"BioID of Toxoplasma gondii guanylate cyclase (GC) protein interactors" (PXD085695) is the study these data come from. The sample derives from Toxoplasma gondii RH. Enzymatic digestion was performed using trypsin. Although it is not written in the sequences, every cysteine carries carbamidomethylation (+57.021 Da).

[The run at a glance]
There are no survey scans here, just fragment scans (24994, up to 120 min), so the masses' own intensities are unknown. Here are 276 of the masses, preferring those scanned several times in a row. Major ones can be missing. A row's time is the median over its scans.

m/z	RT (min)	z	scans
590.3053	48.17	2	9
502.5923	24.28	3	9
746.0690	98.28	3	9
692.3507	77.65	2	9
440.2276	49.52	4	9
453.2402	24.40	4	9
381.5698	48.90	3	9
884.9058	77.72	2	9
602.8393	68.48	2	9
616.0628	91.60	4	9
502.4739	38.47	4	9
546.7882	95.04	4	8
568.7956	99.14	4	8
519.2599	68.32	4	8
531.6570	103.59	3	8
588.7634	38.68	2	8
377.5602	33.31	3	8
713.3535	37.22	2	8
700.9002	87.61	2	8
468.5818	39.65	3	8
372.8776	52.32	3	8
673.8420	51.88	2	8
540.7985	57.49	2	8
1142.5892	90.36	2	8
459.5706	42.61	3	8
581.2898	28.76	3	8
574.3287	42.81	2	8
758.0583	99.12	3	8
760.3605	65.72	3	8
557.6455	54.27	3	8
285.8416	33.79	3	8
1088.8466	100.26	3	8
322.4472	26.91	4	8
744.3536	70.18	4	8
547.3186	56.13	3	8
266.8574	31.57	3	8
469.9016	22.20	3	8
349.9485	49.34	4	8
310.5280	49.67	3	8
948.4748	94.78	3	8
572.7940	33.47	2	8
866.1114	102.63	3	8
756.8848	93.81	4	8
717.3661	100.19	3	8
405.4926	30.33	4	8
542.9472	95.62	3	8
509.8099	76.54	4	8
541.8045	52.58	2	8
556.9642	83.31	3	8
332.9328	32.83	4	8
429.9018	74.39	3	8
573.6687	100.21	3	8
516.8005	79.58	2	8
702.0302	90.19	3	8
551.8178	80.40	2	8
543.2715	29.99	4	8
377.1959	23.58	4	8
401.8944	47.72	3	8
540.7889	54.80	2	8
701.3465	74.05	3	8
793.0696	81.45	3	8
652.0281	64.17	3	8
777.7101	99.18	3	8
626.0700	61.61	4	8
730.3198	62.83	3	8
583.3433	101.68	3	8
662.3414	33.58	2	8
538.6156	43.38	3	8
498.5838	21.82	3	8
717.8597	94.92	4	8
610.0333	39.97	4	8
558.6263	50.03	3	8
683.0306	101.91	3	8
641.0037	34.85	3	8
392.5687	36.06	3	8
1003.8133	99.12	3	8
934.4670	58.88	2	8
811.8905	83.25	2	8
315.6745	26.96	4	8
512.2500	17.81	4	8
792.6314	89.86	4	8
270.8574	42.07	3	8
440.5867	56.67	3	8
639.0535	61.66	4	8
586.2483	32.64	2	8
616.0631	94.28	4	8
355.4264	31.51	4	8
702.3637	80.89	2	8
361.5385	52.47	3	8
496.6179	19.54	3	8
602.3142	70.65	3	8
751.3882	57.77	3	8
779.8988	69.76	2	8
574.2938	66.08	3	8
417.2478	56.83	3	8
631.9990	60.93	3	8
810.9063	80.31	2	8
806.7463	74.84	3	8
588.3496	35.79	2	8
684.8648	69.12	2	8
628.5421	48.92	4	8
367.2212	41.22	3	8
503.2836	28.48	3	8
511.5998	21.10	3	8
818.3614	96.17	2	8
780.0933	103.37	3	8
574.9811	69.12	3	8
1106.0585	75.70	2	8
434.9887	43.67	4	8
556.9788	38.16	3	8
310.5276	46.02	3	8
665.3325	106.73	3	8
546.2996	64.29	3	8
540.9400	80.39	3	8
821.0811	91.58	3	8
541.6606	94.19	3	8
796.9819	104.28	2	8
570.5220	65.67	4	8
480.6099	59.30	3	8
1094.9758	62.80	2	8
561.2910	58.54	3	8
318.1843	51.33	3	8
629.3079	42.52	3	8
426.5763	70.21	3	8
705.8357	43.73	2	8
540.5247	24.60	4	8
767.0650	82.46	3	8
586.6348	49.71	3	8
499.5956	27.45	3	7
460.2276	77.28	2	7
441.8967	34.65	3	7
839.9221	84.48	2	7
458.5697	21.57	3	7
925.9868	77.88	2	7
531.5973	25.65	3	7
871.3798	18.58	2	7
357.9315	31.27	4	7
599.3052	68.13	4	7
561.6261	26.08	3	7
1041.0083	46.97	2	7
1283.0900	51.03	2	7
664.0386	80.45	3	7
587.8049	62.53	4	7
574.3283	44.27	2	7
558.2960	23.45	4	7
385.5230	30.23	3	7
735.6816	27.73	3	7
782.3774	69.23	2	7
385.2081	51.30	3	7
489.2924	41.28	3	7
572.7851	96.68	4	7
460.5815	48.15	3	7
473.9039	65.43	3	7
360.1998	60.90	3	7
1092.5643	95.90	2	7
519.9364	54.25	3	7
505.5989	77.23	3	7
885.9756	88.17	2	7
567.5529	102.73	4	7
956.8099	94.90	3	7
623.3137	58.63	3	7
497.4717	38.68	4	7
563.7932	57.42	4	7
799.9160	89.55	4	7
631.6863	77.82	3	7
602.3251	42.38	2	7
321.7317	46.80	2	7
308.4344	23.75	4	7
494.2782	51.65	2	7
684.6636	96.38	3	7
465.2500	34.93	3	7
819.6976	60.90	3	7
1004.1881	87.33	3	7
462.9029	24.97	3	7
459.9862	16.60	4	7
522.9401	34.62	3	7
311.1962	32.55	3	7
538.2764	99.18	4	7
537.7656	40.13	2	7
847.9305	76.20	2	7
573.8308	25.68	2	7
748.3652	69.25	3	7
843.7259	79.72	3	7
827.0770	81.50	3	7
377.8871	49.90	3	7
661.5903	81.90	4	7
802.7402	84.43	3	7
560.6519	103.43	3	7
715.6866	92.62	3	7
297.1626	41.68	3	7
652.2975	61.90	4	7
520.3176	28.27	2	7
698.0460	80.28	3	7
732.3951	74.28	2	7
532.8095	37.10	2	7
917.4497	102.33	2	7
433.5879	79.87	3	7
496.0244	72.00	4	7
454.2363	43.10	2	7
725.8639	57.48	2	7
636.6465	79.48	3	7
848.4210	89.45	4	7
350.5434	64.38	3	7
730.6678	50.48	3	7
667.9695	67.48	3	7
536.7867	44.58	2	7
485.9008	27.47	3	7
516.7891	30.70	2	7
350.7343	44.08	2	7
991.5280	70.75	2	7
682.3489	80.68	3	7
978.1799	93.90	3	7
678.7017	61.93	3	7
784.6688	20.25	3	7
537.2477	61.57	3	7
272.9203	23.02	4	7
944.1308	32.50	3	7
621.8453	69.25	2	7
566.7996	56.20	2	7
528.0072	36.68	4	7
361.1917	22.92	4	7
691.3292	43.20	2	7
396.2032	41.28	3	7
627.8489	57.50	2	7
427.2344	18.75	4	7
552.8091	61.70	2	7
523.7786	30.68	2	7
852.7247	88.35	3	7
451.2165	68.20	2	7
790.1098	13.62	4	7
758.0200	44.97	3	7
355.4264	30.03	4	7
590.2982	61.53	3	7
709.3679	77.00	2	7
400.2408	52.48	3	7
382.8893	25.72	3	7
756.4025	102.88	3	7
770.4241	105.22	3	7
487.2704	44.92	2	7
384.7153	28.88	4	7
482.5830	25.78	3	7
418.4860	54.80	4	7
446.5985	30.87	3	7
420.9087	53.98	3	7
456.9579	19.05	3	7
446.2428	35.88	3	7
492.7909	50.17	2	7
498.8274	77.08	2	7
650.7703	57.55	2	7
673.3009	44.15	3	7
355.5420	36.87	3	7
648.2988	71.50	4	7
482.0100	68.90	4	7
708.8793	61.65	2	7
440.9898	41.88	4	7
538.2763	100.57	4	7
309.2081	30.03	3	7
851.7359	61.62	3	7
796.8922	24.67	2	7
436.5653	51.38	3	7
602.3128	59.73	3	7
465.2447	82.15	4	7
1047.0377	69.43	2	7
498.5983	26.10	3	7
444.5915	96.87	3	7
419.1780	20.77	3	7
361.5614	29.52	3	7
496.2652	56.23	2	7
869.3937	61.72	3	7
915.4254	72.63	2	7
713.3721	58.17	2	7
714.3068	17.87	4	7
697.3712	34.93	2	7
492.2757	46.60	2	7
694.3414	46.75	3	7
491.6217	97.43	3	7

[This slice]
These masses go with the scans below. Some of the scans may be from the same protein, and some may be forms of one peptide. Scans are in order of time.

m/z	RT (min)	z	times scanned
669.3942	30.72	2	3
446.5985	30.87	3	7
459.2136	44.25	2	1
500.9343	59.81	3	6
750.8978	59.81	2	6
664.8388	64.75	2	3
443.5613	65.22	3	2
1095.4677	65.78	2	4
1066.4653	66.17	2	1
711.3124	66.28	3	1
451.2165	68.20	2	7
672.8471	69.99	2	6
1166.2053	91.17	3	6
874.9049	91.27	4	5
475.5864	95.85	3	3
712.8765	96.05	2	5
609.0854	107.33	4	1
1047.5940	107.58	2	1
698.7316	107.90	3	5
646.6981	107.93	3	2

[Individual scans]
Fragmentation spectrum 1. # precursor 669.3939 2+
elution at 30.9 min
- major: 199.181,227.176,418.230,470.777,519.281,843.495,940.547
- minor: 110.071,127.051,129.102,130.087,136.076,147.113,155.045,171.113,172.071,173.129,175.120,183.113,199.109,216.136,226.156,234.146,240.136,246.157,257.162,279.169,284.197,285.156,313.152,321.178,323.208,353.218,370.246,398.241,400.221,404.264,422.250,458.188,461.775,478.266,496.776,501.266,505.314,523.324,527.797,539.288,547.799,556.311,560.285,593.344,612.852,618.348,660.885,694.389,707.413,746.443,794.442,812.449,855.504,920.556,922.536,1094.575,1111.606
Peak identities: 147.113: y1 +K, 234.146: y2 +S, 321.178: y3 +S, 418.230: y4 +P, 519.281: y5 +T, 618.348: y6 +V, 746.443: y7 +K, 843.495: y8 +P, 422.250: y8++, 940.547: y9 +P, 470.777: y9++, 527.797: y10++ +N, 1111.606: y11 +G, 556.311: y11++, 612.852: y12++ +L, 227.176: b2 +LL, 284.197: b3 +G, 398.241: b4 +N, 920.556: b9, 129.102: y1-H2O, 130.087: y1-NH3, 216.136: y2-H2O, 400.221: y4-H2O, 501.266: y5-H2O, 922.536: y9-H2O, 461.775: y9-H2O++, 1094.575: y11-NH3, 547.799: y11-NH3++, 478.266: b5-NH3, 199.181: a2, 370.246: a4, 660.885: precursor-NH3++, 171.113: int(LG), 172.071: int(GN), 199.109: int(TP), 226.156: int(PK), 285.156: int(LGN), 323.208: int(PPK), 523.324: int(PPKVT)
Possible peptides:
1. LLGNPPKVTPSSK, 0.99
Protein: pyruvate carboxylase (TGRH88_026910, A0A7J6K8Z0)

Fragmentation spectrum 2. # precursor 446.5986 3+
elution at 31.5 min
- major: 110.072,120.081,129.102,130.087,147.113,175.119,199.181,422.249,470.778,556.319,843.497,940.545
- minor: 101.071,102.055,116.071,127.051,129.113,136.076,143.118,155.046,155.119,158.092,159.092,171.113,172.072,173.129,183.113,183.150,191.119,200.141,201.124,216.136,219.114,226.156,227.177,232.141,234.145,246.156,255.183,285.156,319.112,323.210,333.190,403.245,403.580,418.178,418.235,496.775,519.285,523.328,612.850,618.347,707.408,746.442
The same neutral mass as scan 1, at another charge. Shared peaks include that scan's y6, y7, y8, y8++, y9, y9++, y11++ and y12++.
Peak identities: 147.113: y1 +K, 234.145: y2 +S, 418.235: y4 +PS, 519.285: y5 +T, 618.347: y6 +V, 746.442: y7 +K, 843.497: y8 +P, 422.249: y8++, 940.545: y9 +P, 470.778: y9++, 556.319: y11++ +GN, 612.850: y12++ +L, 227.177: b2 +LL, 129.102: y1-H2O, 130.087: y1-NH3, 216.136: y2-H2O, 199.181: a2, 143.118: int(LG-CO), 171.113: int(LG), 172.072: int(GN), 173.129: int(VT-CO), 183.113: int(VT-H2O), 201.124: int(VT), 226.156: int(PK), 285.156: int(LGN), 323.210: int(PPK), 523.328: int(PPKVT)
Possible peptides:
1. LLGNPPKVTPSSK, 0.99
Protein: pyruvate carboxylase (TGRH88_026910, A0A7J6K8Z0)

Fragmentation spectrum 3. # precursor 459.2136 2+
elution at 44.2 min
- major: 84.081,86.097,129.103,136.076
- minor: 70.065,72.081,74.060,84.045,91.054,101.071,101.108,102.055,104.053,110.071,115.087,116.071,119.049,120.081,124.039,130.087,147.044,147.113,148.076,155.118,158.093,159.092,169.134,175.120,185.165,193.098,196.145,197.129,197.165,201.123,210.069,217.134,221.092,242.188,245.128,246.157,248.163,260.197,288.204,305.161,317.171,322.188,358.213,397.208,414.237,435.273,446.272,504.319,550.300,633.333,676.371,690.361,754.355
Peak identities: 175.120: y1 +R, 322.188: y2 +F, 435.273: y3 +I, 550.300: y4 +D, 754.355: y6 +GM[Oxidation], 221.092: b2 +YG, 158.093: y1-NH3, 305.161: y2-NH3, 633.333: y5-CH4SO, 690.361: y6-CH4SO, 193.098: a2, 86.097: imm(L/I), 104.053: imm(M), 120.081: imm(F), 136.076: imm(Y)
Possible peptides:
1. YGM[Oxidation]DIFR, 0.99
Protein: pyruvate carboxylase (TGRH88_026910, A0A7J6K8Z0)

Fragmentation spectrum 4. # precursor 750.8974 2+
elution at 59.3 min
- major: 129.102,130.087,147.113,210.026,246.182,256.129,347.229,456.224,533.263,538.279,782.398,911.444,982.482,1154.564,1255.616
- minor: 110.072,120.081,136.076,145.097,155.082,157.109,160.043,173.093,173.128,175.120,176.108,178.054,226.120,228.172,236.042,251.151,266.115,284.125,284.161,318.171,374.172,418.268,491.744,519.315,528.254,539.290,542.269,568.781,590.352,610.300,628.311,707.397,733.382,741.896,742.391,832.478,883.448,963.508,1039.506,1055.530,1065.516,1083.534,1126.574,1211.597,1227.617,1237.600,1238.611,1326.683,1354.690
Peak identities: 147.113: y1 +K, 246.182: y2 +V, 347.229: y3 +T, 418.268: y4 +A, 519.315: y5 +T, 590.352: y6 +A, 963.508: y9 +PFE, 538.279: b4, 782.398: b6 +PF, 911.444: b7 +E, 456.224: b7++, 982.482: b8 +A, 491.744: b8++, 1083.534: b9 +T, 542.269: b9++, 1154.564: b10 +A, 1255.616: b11 +T, 628.311: b11++, 1354.690: b12 +V, 129.102: y1-H2O, 130.087: y1-NH3, 228.172: y2-H2O, 1326.683: y12-H2O, 1065.516: b9-H2O, 533.263: b9-H2O++, 568.781: b10-H2O++, 1237.600: b11-H2O, 883.448: a7, 1055.530: a9, 1126.574: a10, 1227.617: a11, 741.896: precursor-H2O++, 742.391: precursor-NH3++, 145.097: int(AT-CO), 155.082: int(AT-H2O), 173.093: int(AT), 374.172: int(PFE), 120.081: imm(F), 136.076: imm(Y), 1238.611: b11-H2O isotope
Possible peptides:
1. RFYAPFEATATVK, 0.99
Protein: pyruvate carboxylase (TGRH88_026910, A0A7J6K8Z0)

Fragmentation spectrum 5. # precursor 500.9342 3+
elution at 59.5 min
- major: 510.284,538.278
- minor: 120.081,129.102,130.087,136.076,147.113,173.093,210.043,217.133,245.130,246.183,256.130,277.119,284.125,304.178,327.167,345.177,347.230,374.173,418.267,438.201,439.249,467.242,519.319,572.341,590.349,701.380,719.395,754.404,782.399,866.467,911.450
Same neutral mass as scan 4, at another charge and at about the same time. Shared peaks include that scan's b6, b7, y1, y2, y3, y4, y5 and y6.
Peak identities: 147.113: y1 +K, 246.183: y2 +V, 347.230: y3 +T, 418.267: y4 +A, 519.319: y5 +T, 590.349: y6 +A, 719.395: y7 +E, 866.467: y8 +F, 304.178: b2 +RF, 467.242: b3 +Y, 538.278: b4 +A, 782.399: b6 +PF, 911.450: b7 +E, 129.102: y1-H2O, 130.087: y1-NH3, 572.341: y6-H2O, 701.380: y7-H2O, 439.249: a3, 510.284: a4, 754.404: a6, 173.093: int(AT), 217.133: int(PF-CO), 245.130: int(PF), 277.119: int(FE), 345.177: int(ATAT), 374.173: int(PFE), 120.081: imm(F), 136.076: imm(Y)
Possible peptides:
1. RFYAPFEATATVK, 0.99
Protein: pyruvate carboxylase (TGRH88_026910, A0A7J6K8Z0)

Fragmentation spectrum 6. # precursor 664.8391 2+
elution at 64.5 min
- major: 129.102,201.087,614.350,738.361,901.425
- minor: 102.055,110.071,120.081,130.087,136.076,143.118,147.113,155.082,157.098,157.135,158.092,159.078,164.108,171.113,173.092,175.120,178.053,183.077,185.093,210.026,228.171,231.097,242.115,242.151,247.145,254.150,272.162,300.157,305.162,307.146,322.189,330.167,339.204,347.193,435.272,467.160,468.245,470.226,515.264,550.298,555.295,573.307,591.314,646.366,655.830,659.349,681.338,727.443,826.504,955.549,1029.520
Against scan 3, the neutral mass is about 411.25 Da heavier. Shared peaks include scan 3's y1, y2, y3 and y4.
Peak identities: 175.120: y1 +R, 322.189: y2 +F, 435.272: y3 +I, 550.298: y4 +D, 681.338: y5 +M, 738.361: y6 +G, 901.425: y7 +Y, 1029.520: y8 +K, 515.264: y8++, 201.087: b2 +EA, 300.157: b3 +V, 591.314: b5 +KY, 158.092: y1-NH3, 305.162: y2-NH3, 183.077: b2-H2O, 573.307: b5-H2O, 102.055: a1, 173.092: a2, 272.162: a3, 655.830: precursor-H2O++, 143.118: int(AV-CO), 171.113: int(AV), 228.171: int(VK), 467.160: int(YGMD), 120.081: imm(F), 136.076: imm(Y)
Possible peptides:
1. EAVKYGMDIFR, 0.99
Protein: pyruvate carboxylase (TGRH88_026910, A0A7J6K8Z0)

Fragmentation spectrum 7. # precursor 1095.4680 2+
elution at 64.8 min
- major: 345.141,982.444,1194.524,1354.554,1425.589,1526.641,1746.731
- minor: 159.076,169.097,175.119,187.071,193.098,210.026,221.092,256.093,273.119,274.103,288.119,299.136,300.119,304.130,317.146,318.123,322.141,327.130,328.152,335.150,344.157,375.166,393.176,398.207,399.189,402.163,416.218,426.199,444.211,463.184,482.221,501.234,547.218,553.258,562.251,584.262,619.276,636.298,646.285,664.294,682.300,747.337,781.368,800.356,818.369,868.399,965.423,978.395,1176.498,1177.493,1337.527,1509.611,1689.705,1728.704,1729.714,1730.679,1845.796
Peak identities: 175.119: y1 +R, 335.150: y2 +C, 482.221: y3 +F, 553.258: y4 +A, 682.300: y5 +E, 781.368: y6 +V, 868.399: y7 +S, 982.444: y8 +N, 1194.524: y10 +PD, 1354.554: y11 +C, 1425.589: y12 +A, 1526.641: y13 +T, 1689.705: y14 +Y, 1746.731: y15 +G, 1845.796: y16 +V, 159.076: b2 +GT, 274.103: b3 +N[Deamidated], 345.141: b4 +A, 444.211: b5 +V, 501.234: b6 +G, 664.294: b7 +Y, 318.123: y2-NH3, 965.423: y8-NH3, 1177.493: y10-NH3, 1337.527: y11-NH3, 1509.611: y13-NH3, 1728.704: y15-H2O, 1729.714: y15-NH3, 256.093: b3-H2O, 327.130: b4-H2O, 426.199: b5-H2O, 646.285: b7-H2O, 747.337: b8-H2O, 818.369: b9-H2O, 978.395: b10-H2O, 317.146: a4, 416.218: a5, 636.298: a7, 187.071: int(N[Deamidated]A), 193.098: int(GY-CO), 221.092: int(GY), 288.119: int(TN[Deamidated]A), 304.130: int(GYT-H2O), 322.141: int(GYT), 393.176: int(GYTA)
Possible peptides:
1. GTN[Deamidated]AVGYTACPDNSVEAFCR, 0.99
Protein: pyruvate carboxylase (TGRH88_026910, A0A7J6K8Z0)

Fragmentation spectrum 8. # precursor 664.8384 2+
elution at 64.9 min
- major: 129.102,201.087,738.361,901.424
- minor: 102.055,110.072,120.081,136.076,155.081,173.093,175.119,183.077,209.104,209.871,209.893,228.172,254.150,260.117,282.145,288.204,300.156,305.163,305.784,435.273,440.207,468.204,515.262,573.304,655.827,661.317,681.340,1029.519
Same precursor as scan 6 and at about the same time. Recurring here: that scan's b3, y1, y3, y5, y6, y7, y8 and y8++.
Peak identities: 175.119: y1 +R, 435.273: y3 +IF, 681.340: y5 +MD, 738.361: y6 +G, 901.424: y7 +Y, 1029.519: y8 +K, 515.262: y8++, 201.087: b2 +EA, 300.156: b3 +V, 305.163: y2-NH3, 183.077: b2-H2O, 282.145: b3-H2O, 573.304: b5-H2O, 102.055: a1, 173.093: a2, 655.827: precursor-H2O++, 228.172: int(VK), 120.081: imm(F), 136.076: imm(Y)
Possible peptides:
1. EAVKYGMDIFR, 0.99
Protein: pyruvate carboxylase (TGRH88_026910, A0A7J6K8Z0)

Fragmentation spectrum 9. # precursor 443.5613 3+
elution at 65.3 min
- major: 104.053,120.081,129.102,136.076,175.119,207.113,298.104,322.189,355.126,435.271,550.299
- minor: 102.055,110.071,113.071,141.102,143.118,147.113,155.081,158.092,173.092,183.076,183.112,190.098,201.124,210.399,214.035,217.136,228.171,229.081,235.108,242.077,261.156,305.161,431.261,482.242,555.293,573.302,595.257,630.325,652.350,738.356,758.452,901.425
The same neutral mass as scan 8, at another charge and at about the same time. Shared peaks include scan 8's y1, y3, y6 and y7.
Peak identities: 175.119: y1 +R, 322.189: y2 +F, 435.271: y3 +I, 550.299: y4 +D, 738.356: y6 +GM, 901.425: y7 +Y, 158.092: y1-NH3, 305.161: y2-NH3, 183.076: b2-H2O, 573.302: b5-H2O, 630.325: b6-H2O, 102.055: a1, 173.092: a2, 228.171: int(VK), 104.053: imm(M), 120.081: imm(F), 136.076: imm(Y)
Possible peptides:
1. EAVKYGMDIFR, 0.99
Protein: pyruvate carboxylase (TGRH88_026910, A0A7J6K8Z0)

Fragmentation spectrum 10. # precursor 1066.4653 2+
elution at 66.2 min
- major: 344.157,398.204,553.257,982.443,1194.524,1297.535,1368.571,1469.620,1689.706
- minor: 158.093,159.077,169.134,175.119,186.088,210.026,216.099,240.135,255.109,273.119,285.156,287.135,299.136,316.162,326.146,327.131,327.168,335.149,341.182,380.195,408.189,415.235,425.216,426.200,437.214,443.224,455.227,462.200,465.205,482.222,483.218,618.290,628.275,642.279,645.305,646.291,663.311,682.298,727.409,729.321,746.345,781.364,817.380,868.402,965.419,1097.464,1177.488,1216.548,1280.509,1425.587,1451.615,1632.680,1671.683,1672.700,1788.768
Peak identities: 175.119: y1 +R, 335.149: y2 +C, 482.222: y3 +F, 553.257: y4 +A, 682.298: y5 +E, 781.364: y6 +V, 868.402: y7 +S, 982.443: y8 +N, 1097.464: y9 +D, 1194.524: y10 +P, 1425.587: y12 +AC, 1689.706: y14 +YT, 1788.768: y15 +V, 216.099: b2 +TN, 287.135: b3 +A, 344.157: b4 +G, 443.224: b5 +V, 158.093: y1-NH3, 965.419: y8-NH3, 1177.488: y10-NH3, 1671.683: y14-H2O, 1672.700: y14-NH3, 326.146: b4-H2O, 327.131: b4-NH3, 425.216: b5-H2O, 426.200: b5-NH3, 1632.680: b16-H2O, 316.162: a4, 186.088: int(NA)
Possible peptides:
1. TNAGVYTACPDNSVEAFCR, 0.75
2. other, 0.25

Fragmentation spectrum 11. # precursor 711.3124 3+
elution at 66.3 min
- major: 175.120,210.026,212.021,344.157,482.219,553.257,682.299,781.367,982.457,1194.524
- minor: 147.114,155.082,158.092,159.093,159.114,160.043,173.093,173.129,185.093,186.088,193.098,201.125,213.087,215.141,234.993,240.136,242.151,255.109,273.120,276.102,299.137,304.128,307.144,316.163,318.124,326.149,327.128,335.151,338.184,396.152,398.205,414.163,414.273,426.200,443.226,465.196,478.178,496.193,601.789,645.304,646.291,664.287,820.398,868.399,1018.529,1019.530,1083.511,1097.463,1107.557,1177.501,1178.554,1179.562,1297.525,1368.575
Relative to scan 7, the neutral mass is about 58.01 Da lighter. Shared peaks include that scan's y1, y2, y3, y4, y5, y6, y7 and y10. Moved by the same mass: scan 7's b6 to 443.226 (b5 here).
Peak identities: 175.120: y1 +R, 335.151: y2 +C, 482.219: y3 +F, 553.257: y4 +A, 682.299: y5 +E, 781.367: y6 +V, 868.399: y7 +S, 1097.463: y9 +DN, 1194.524: y10 +P, 443.226: b5, 158.092: y1-NH3, 318.124: y2-NH3, 465.196: y3-NH3, 664.287: y5-H2O, 1177.501: y10-NH3, 426.200: b5-NH3, 155.082: int(TA-H2O), 173.093: int(TA), 185.093: int(PD-CO), 186.088: int(NA), 213.087: int(PD), 327.128: int(PDN), 414.163: int(PDNS)
Possible peptides:
1. TNAVGYTACPDNSVEAFCR, 0.95
Protein: pyruvate carboxylase (TGRH88_026910, A0A7J6K8Z0)

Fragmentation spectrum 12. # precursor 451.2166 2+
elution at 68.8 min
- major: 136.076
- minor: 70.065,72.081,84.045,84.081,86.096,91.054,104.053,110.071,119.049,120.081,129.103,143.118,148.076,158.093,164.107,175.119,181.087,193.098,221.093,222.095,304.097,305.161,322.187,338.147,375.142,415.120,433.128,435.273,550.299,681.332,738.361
Relative to scan 3, this peptide measures about 15.99 Da lighter. The peaks in common include that scan's b2, y1, y2, y3 and y4. Shifted by that mass: that scan's y6 to 738.361.
Peak identities: 175.119: y1 +R, 322.187: y2 +F, 435.273: y3 +I, 550.299: y4 +D, 681.332: y5 +M, 738.361: y6 +G, 221.093: b2 +YG, 158.093: y1-NH3, 305.161: y2-NH3, 193.098: a2, 304.097: int(GMD), 86.096: imm(L/I), 104.053: imm(M), 120.081: imm(F), 136.076: imm(Y)
Possible peptides:
1. YGMDIFR, 0.99
Protein: pyruvate carboxylase (TGRH88_026910, A0A7J6K8Z0)

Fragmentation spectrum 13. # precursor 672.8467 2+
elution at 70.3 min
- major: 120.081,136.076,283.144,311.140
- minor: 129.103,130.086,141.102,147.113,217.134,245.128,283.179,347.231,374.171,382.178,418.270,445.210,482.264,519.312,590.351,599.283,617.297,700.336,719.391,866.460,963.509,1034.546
Relative to scan 4, the neutral mass is about 156.10 Da lighter. Recurring here: scan 4's y1, y3, y4, y5, y6 and y9. Shifted by that mass: that scan's b4 to 382.178 (b3 here).
Peak identities: 147.113: y1 +K, 347.231: y3 +TV, 418.270: y4 +A, 519.312: y5 +T, 590.351: y6 +A, 719.391: y7 +E, 866.460: y8 +F, 963.509: y9 +P, 482.264: y9++, 1034.546: y10 +A, 311.140: b2 +FY, 382.178: b3 +A, 129.103: y1-H2O, 130.086: y1-NH3, 283.144: a2, 217.134: int(PF-CO), 245.128: int(PF), 374.171: int(PFE), 445.210: int(APFE), 617.297: int(PFEATA), 120.081: imm(F), 136.076: imm(Y)
Possible peptides:
1. FYAPFEATATVK, 0.99
Protein: pyruvate carboxylase (TGRH88_026910, A0A7J6K8Z0)

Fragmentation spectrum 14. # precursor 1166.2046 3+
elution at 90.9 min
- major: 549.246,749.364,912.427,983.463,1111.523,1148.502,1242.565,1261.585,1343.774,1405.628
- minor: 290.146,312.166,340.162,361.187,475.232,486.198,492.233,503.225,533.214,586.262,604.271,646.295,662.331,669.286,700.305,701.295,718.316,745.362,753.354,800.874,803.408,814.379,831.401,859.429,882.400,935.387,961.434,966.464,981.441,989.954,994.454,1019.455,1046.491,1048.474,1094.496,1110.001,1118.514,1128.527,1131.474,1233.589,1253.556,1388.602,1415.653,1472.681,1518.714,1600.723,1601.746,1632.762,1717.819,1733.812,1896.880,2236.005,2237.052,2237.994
Peak identities: 290.146: y2 +DR, 361.187: y3 +A, 549.246: y5 +GM, 662.331: y6 +L, 749.364: y7 +S, 912.427: y8 +Y, 983.463: y9 +A, 1111.523: y10 +Q, 1242.565: y11 +M, 1405.628: y12 +Y, 1518.714: y13 +L, 1632.762: y14 +N, 1733.812: y15 +T, 1896.880: y16 +Y, 2236.005: y20, 1118.514: y20++, 753.354: b7, 882.400: b8 +E, 1019.455: b9 +H, 1148.502: b10 +E, 1261.585: b11 +I, 1415.653: b13 +PG, 1472.681: b14 +G, 800.874: b15++ +Q, 989.954: b18++ +YTN, 1046.491: b19++ +L, 1094.496: y10-NH3, 1388.602: y12-NH3, 1110.001: y20-NH3++, 1131.474: b10-NH3, 981.441: b18-NH3++, 2237.052: b20-H2O, 1233.589: a11, 340.162: int(PGGQ), 503.225: int(PGGQY), 533.214: int(HEHE), 604.271: int(PGGQYT)
Possible peptides:
1. NVSSEVHEHEIPGGQYTNLYMQAYSLGMADR, 0.99
Protein: pyruvate carboxylase (TGRH88_026910, A0A7J6K8Z0)

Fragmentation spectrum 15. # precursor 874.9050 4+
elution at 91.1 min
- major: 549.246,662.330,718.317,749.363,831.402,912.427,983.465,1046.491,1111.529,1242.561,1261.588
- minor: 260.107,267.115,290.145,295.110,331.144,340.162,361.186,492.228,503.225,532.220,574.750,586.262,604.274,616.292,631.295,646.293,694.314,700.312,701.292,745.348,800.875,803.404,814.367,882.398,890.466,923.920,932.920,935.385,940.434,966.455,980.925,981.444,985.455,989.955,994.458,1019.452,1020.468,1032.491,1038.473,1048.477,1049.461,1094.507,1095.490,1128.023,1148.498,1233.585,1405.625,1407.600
Same neutral mass as scan 14, at another charge and at about the same time. The peaks in common include scan 14's y5, y6, y7, y8, y9, y10, y11 and y12.
Peak identities: 290.145: y2 +DR, 361.186: y3 +A, 492.228: y4 +M, 549.246: y5 +G, 662.330: y6 +L, 749.363: y7 +S, 912.427: y8 +Y, 983.465: y9 +A, 1111.529: y10 +Q, 1242.561: y11 +M, 1405.625: y12 +Y, 616.292: b6, 882.398: b8 +HE, 1019.452: b9 +H, 1148.498: b10 +E, 574.750: b10++, 1261.588: b11 +I, 631.295: b11++, 800.875: b15++, 932.920: b17++ +YT, 989.955: b18++ +N, 1046.491: b19++ +L, 1128.023: b20++ +Y, 532.220: y5-NH3, 1094.507: y10-NH3, 694.314: y12-H2O++, 940.434: y16-NH3++, 923.920: b17-H2O++, 981.444: b18-NH3++, 1233.585: a11, 260.107: int(MQ), 267.115: int(YM-CO), 295.110: int(YM), 331.144: int(MQA), 340.162: int(PGGQ), 503.225: int(PGGQY), 604.274: int(PGGQYT)
Possible peptides:
1. NVSSEVHEHEIPGGQYTNLYMQAYSLGMADR, 0.99
Protein: pyruvate carboxylase (TGRH88_026910, A0A7J6K8Z0)

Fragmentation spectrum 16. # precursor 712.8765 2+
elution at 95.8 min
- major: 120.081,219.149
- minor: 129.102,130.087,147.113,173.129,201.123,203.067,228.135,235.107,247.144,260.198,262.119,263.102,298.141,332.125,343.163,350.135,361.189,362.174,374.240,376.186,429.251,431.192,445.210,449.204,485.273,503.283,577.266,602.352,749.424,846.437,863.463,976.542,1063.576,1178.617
Peak identities: 147.113: y1 +K, 260.198: y2 +L, 374.240: y3 +N, 503.283: y4 +E, 602.352: y5 +V, 749.424: y6 +F, 863.463: y7 +N, 976.542: y8 +L, 1063.576: y9 +S, 1178.617: y10 +D, 247.144: b2 +VF, 362.174: b3 +D, 449.204: b4 +S, 129.102: y1-H2O, 130.087: y1-NH3, 485.273: y4-H2O, 846.437: y7-NH3, 431.192: b4-H2O, 219.149: a2, 173.129: int(SL-CO), 201.123: int(SL), 203.067: int(DS), 228.135: int(LN), 235.107: int(FD-CO), 262.119: int(NF), 263.102: int(FD), 332.125: int(FDS-H2O), 343.163: int(VEN), 350.135: int(FDS), 361.189: int(NFV), 376.186: int(FVE), 120.081: imm(F)
Possible peptides:
1. VFDSLNFVENLK, 0.99
Protein: pyruvate carboxylase (TGRH88_026910, A0A7J6K8Z0)

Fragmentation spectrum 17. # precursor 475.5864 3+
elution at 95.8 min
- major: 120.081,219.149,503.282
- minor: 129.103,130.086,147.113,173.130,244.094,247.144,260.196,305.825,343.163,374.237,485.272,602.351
The same neutral mass as scan 16, at another charge and at about the same time. The peaks in common include that scan's b2, y1, y2, y3, y4 and y5.
Peak identities: 147.113: y1 +K, 260.196: y2 +L, 374.237: y3 +N, 503.282: y4 +E, 602.351: y5 +V, 247.144: b2 +VF, 129.103: y1-H2O, 130.086: y1-NH3, 485.272: y4-H2O, 219.149: a2, 244.094: int(EN), 343.163: int(VEN), 120.081: imm(F)
Possible peptides:
1. VFDSLNFVENLK, 0.99
Protein: pyruvate carboxylase (TGRH88_026910, A0A7J6K8Z0)

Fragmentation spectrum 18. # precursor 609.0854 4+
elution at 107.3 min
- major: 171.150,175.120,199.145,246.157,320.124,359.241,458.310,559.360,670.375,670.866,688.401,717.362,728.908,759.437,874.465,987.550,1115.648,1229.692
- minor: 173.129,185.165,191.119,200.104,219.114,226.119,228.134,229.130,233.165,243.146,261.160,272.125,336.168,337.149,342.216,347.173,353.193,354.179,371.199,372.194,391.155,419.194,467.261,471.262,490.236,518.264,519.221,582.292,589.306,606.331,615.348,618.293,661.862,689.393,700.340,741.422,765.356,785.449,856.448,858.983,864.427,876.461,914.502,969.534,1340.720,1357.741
Peak identities: 175.120: y1 +R, 246.157: y2 +A, 359.241: y3 +L, 458.310: y4 +V, 559.360: y5 +T, 688.401: y6 +E, 759.437: y7 +A, 874.465: y8 +D, 987.550: y9 +L, 1115.648: y10 +K, 1229.692: y11 +N, 615.348: y11++, 1357.741: y12 +Q, 728.908: y13++ +V, 785.449: y14++ +L, 858.983: y15++ +F, 199.145: b2 +VV, 371.199: b4 +GD, 518.264: b5 +F, 589.306: b6 +A, 717.362: b7 +Q, 864.427: b8 +F, 229.130: y2-NH3, 342.216: y3-NH3, 741.422: y7-H2O, 856.448: y8-H2O, 969.534: y9-H2O, 1340.720: y12-NH3, 670.866: y12-NH3++, 914.502: y16-NH3++, 700.340: b7-NH3, 171.150: a2, 191.119: int(FA-CO), 200.104: int(AQ), 219.114: int(FA), 228.134: int(VQ), 233.165: int(FL-CO), 243.146: int(NK), 261.160: int(FL), 272.125: int(VGD), 320.124: int(GDF), 347.173: int(FAQ), 419.194: int(VGDF)
Possible peptides:
1. VVGDFAQFLVQNKLDAETVLAR, 0.99
Protein: pyruvate carboxylase (TGRH88_026910, A0A7J6K8Z0)

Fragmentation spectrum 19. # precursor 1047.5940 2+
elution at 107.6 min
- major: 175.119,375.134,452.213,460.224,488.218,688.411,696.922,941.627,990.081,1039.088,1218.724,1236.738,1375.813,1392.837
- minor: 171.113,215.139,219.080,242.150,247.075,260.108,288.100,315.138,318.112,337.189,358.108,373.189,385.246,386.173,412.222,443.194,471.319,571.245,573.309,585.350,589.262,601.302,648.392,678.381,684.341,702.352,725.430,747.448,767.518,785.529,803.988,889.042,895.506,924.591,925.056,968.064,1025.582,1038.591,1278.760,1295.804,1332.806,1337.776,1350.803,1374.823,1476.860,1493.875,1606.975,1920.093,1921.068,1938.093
Peak identities: 175.119: y1 +R, 941.627: y8, 648.392: y12++, 1392.837: y13 +P, 696.922: y13++, 1493.875: y14 +T, 747.448: y14++, 1606.975: y15 +L, 803.988: y15++, 889.042: y17++ +GL, 990.081: y19++ +MA, 247.075: b2 +DM, 318.112: b3 +A, 375.134: b4 +G, 488.218: b5 +L, 601.302: b6 +L, 702.352: b7 +T, 585.350: y5-NH3, 924.591: y8-NH3, 1278.760: y12-NH3, 1374.823: y13-H2O, 1375.813: y13-NH3, 688.411: y13-NH3++, 1476.860: y14-NH3, 684.341: b7-H2O, 219.080: a2, 460.224: a5, 573.309: a6, 1038.591: precursor-H2O++, 1039.088: precursor-NH3++, 171.113: int(GL), 215.139: int(LT), 242.150: int(AGL), 260.108: int(MAG), 337.189: int(PPAA), 373.189: int(MAGL), 385.246: int(GLLT), 452.213: int(PPAAD)
Possible peptides:
1. DMAGLLTPPAADLLISALRR, 0.99
Protein: pyruvate carboxylase (TGRH88_026910, A0A7J6K8Z0)

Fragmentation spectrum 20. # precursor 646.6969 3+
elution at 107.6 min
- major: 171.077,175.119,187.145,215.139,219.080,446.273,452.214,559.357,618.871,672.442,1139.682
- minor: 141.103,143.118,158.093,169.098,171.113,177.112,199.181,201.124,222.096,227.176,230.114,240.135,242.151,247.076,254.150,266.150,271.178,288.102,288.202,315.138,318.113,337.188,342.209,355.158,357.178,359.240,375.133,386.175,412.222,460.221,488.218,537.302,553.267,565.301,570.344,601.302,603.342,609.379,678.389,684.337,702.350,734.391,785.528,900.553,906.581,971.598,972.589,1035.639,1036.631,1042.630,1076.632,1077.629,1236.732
Against scan 19, the neutral mass is about 156.10 Da lighter. The peaks in common include scan 19's b2, b3, b4, b5, b6, b7 and y1. Shifted by that mass, divided by the ion's charge: scan 19's y8 to 785.528 (y7 here), y12++ to 570.344 (y11++ here), y13 to 1236.732 (y12 here), y13++ to 618.871 (y12++ here).
Peak identities: 175.119: y1 +R, 288.202: y2 +L, 359.240: y3 +A, 446.273: y4 +S, 559.357: y5 +I, 672.442: y6 +L, 785.528: y7 +L, 900.553: y8 +D, 971.598: y9 +A, 1042.630: y10 +A, 1139.682: y11 +P, 570.344: y11++, 1236.732: y12 +P, 618.871: y12++, 247.076: b2 +DM, 318.113: b3 +A, 375.133: b4 +G, 488.218: b5 +L, 601.302: b6 +L, 702.350: b7 +T, 158.093: y1-NH3, 271.178: y2-NH3, 684.337: b7-H2O, 219.080: a2, 460.221: a5, 141.103: int(PA-CO), 143.118: int(GL-CO), 169.098: int(PA), 171.113: int(GL), 187.145: int(LT-CO), 199.181: int(LL-CO), 201.124: int(IS), 215.139: int(LT), 227.176: int(LL), 240.135: int(PAA), 242.151: int(AGL), 266.150: int(PPA), 337.188: int(PPAA), 452.214: int(PPAAD), 565.301: int(PPAADL)
Possible peptides:
1. DMAGLLTPPAADLLISALR, 0.99
Protein: pyruvate carboxylase (TGRH88_026910, A0A7J6K8Z0)

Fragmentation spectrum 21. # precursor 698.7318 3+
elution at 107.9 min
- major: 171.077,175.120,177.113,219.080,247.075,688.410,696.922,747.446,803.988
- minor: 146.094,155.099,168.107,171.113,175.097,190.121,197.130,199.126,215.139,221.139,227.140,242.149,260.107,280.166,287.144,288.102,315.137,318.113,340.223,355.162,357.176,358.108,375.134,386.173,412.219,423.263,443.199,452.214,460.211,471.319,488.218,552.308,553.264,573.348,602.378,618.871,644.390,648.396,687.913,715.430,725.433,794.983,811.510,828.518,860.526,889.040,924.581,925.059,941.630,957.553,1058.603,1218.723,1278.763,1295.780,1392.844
The same neutral mass as scan 19, in a different charge state and at about the same time. Recurring here: scan 19's y1, y8, y12++, y13, y13++, y14++, y15++ and y17++.
Peak identities: 175.120: y1 +R, 602.378: y5, 941.630: y8 +LLI, 471.319: y8++, 1295.780: y12, 648.396: y12++, 1392.844: y13 +P, 696.922: y13++, 747.446: y14++ +T, 803.988: y15++ +L, 860.526: y16++ +L, 889.040: y17++ +G, 247.075: b2 +DM, 318.113: b3 +A, 375.134: b4 +G, 488.218: b5 +L, 811.510: y7-NH3, 1278.763: y12-NH3, 687.913: y13-H2O++, 688.410: y13-NH3++, 794.983: y15-H2O++, 219.080: a2, 171.113: int(GL), 197.130: int(LT-H2O), 215.139: int(LT), 242.149: int(AGL), 260.107: int(MAG), 355.162: int(PAAD), 452.214: int(PPAAD)
Possible peptides:
1. DMAGLLTPPAADLLISALRR, 0.99
Protein: pyruvate carboxylase (TGRH88_026910, A0A7J6K8Z0)

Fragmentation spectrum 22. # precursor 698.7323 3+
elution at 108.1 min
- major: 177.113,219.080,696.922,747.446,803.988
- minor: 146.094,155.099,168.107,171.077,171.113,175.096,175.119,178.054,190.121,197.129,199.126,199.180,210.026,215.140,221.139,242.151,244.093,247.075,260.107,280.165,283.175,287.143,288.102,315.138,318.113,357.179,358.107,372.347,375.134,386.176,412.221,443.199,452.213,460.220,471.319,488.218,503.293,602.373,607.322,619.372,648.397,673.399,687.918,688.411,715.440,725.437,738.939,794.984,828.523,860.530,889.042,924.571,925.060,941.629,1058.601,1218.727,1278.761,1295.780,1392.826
The same precursor as scan 21 and at about the same time. Recurring here: that scan's y12, y12++, y13, y13++, y14++, y15++, y16++ and y17++.
Peak identities: 175.119: y1 +R, 602.373: y5, 941.629: y8 +LLI, 471.319: y8++, 1295.780: y12, 648.397: y12++, 1392.826: y13 +P, 696.922: y13++, 747.446: y14++ +T, 803.988: y15++ +L, 860.530: y16++ +L, 889.042: y17++ +G, 247.075: b2 +DM, 318.113: b3 +A, 375.134: b4 +G, 488.218: b5 +L, 1278.761: y12-NH3, 687.918: y13-H2O++, 688.411: y13-NH3++, 738.939: y14-NH3++, 794.984: y15-H2O++, 219.080: a2, 171.113: int(GL), 197.129: int(LT-H2O), 215.140: int(LT), 242.151: int(AGL), 260.107: int(MAG), 452.213: int(PPAAD)
Possible peptides:
1. DMAGLLTPPAADLLISALRR, 0.99
Protein: pyruvate carboxylase (TGRH88_026910, A0A7J6K8Z0)

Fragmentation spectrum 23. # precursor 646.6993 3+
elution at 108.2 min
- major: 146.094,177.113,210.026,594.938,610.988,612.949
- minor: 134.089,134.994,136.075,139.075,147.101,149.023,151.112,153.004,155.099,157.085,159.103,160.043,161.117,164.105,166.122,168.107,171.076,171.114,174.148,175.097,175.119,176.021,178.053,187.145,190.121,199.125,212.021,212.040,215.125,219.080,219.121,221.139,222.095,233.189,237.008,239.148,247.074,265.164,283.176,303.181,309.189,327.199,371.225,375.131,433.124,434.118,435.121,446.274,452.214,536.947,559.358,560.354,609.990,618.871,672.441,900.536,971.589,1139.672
The same precursor as scan 20. Recurring here: that scan's b4, y1, y4, y5, y6, y9, y11 and y12++.
Peak identities: 175.119: y1 +R, 446.274: y4 +SAL, 559.358: y5 +I, 672.441: y6 +L, 971.589: y9 +ADL, 1139.672: y11 +PA, 618.871: y12++ +P, 247.074: b2 +DM, 375.131: b4 +AG, 215.125: y4-NH3++, 219.080: a2
Possible peptides:
1. DMAGLLTPPAADLLISALR, 0.90
Protein: pyruvate carboxylase (TGRH88_026910, A0A7J6K8Z0)

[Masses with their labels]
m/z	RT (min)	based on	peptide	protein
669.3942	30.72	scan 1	LLGNPPKVTPSSK	pyruvate carboxylase (A0A7J6K8Z0)
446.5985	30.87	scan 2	LLGNPPKVTPSSK	pyruvate carboxylase (A0A7J6K8Z0)
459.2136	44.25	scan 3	YGM[Oxidation]DIFR	pyruvate carboxylase (A0A7J6K8Z0)
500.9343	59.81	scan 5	RFYAPFEATATVK	pyruvate carboxylase (A0A7J6K8Z0)
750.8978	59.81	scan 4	RFYAPFEATATVK	pyruvate carboxylase (A0A7J6K8Z0)
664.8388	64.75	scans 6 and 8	EAVKYGMDIFR	pyruvate carboxylase (A0A7J6K8Z0)
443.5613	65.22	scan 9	EAVKYGMDIFR	pyruvate carboxylase (A0A7J6K8Z0)
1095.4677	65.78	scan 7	GTN[Deamidated]AVGYTACPDNSVEAFCR	pyruvate carboxylase (A0A7J6K8Z0)
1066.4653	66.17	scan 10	TNAGVYTACPDNSVEAFCR (uncertain)	-
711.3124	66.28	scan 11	TNAVGYTACPDNSVEAFCR	pyruvate carboxylase (A0A7J6K8Z0)
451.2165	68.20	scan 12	YGMDIFR	pyruvate carboxylase (A0A7J6K8Z0)
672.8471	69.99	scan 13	FYAPFEATATVK	pyruvate carboxylase (A0A7J6K8Z0)
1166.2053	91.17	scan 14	NVSSEVHEHEIPGGQYTNLYMQAYSLGMADR	pyruvate carboxylase (A0A7J6K8Z0)
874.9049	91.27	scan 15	NVSSEVHEHEIPGGQYTNLYMQAYSLGMADR	pyruvate carboxylase (A0A7J6K8Z0)
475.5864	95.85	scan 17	VFDSLNFVENLK	pyruvate carboxylase (A0A7J6K8Z0)
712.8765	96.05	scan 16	VFDSLNFVENLK	pyruvate carboxylase (A0A7J6K8Z0)
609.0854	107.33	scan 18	VVGDFAQFLVQNKLDAETVLAR	pyruvate carboxylase (A0A7J6K8Z0)
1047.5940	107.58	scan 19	DMAGLLTPPAADLLISALRR	pyruvate carboxylase (A0A7J6K8Z0)
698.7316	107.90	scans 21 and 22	DMAGLLTPPAADLLISALRR	pyruvate carboxylase (A0A7J6K8Z0)
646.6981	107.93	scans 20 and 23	DMAGLLTPPAADLLISALR	pyruvate carboxylase (A0A7J6K8Z0)

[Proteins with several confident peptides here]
- Scans 1, 2, 3, 4, 5, 6, 7, 8, 9, 11, 12, 13, 14, 15, 16, 17, 18, 19, 20, 21, 22 and 23: 12 peptides of pyruvate carboxylase (TGRH88_026910, A0A7J6K8Z0). These scans cover residues 859-901, 956-975, 1057-1100 and 1114-1148 of its 1391 residues.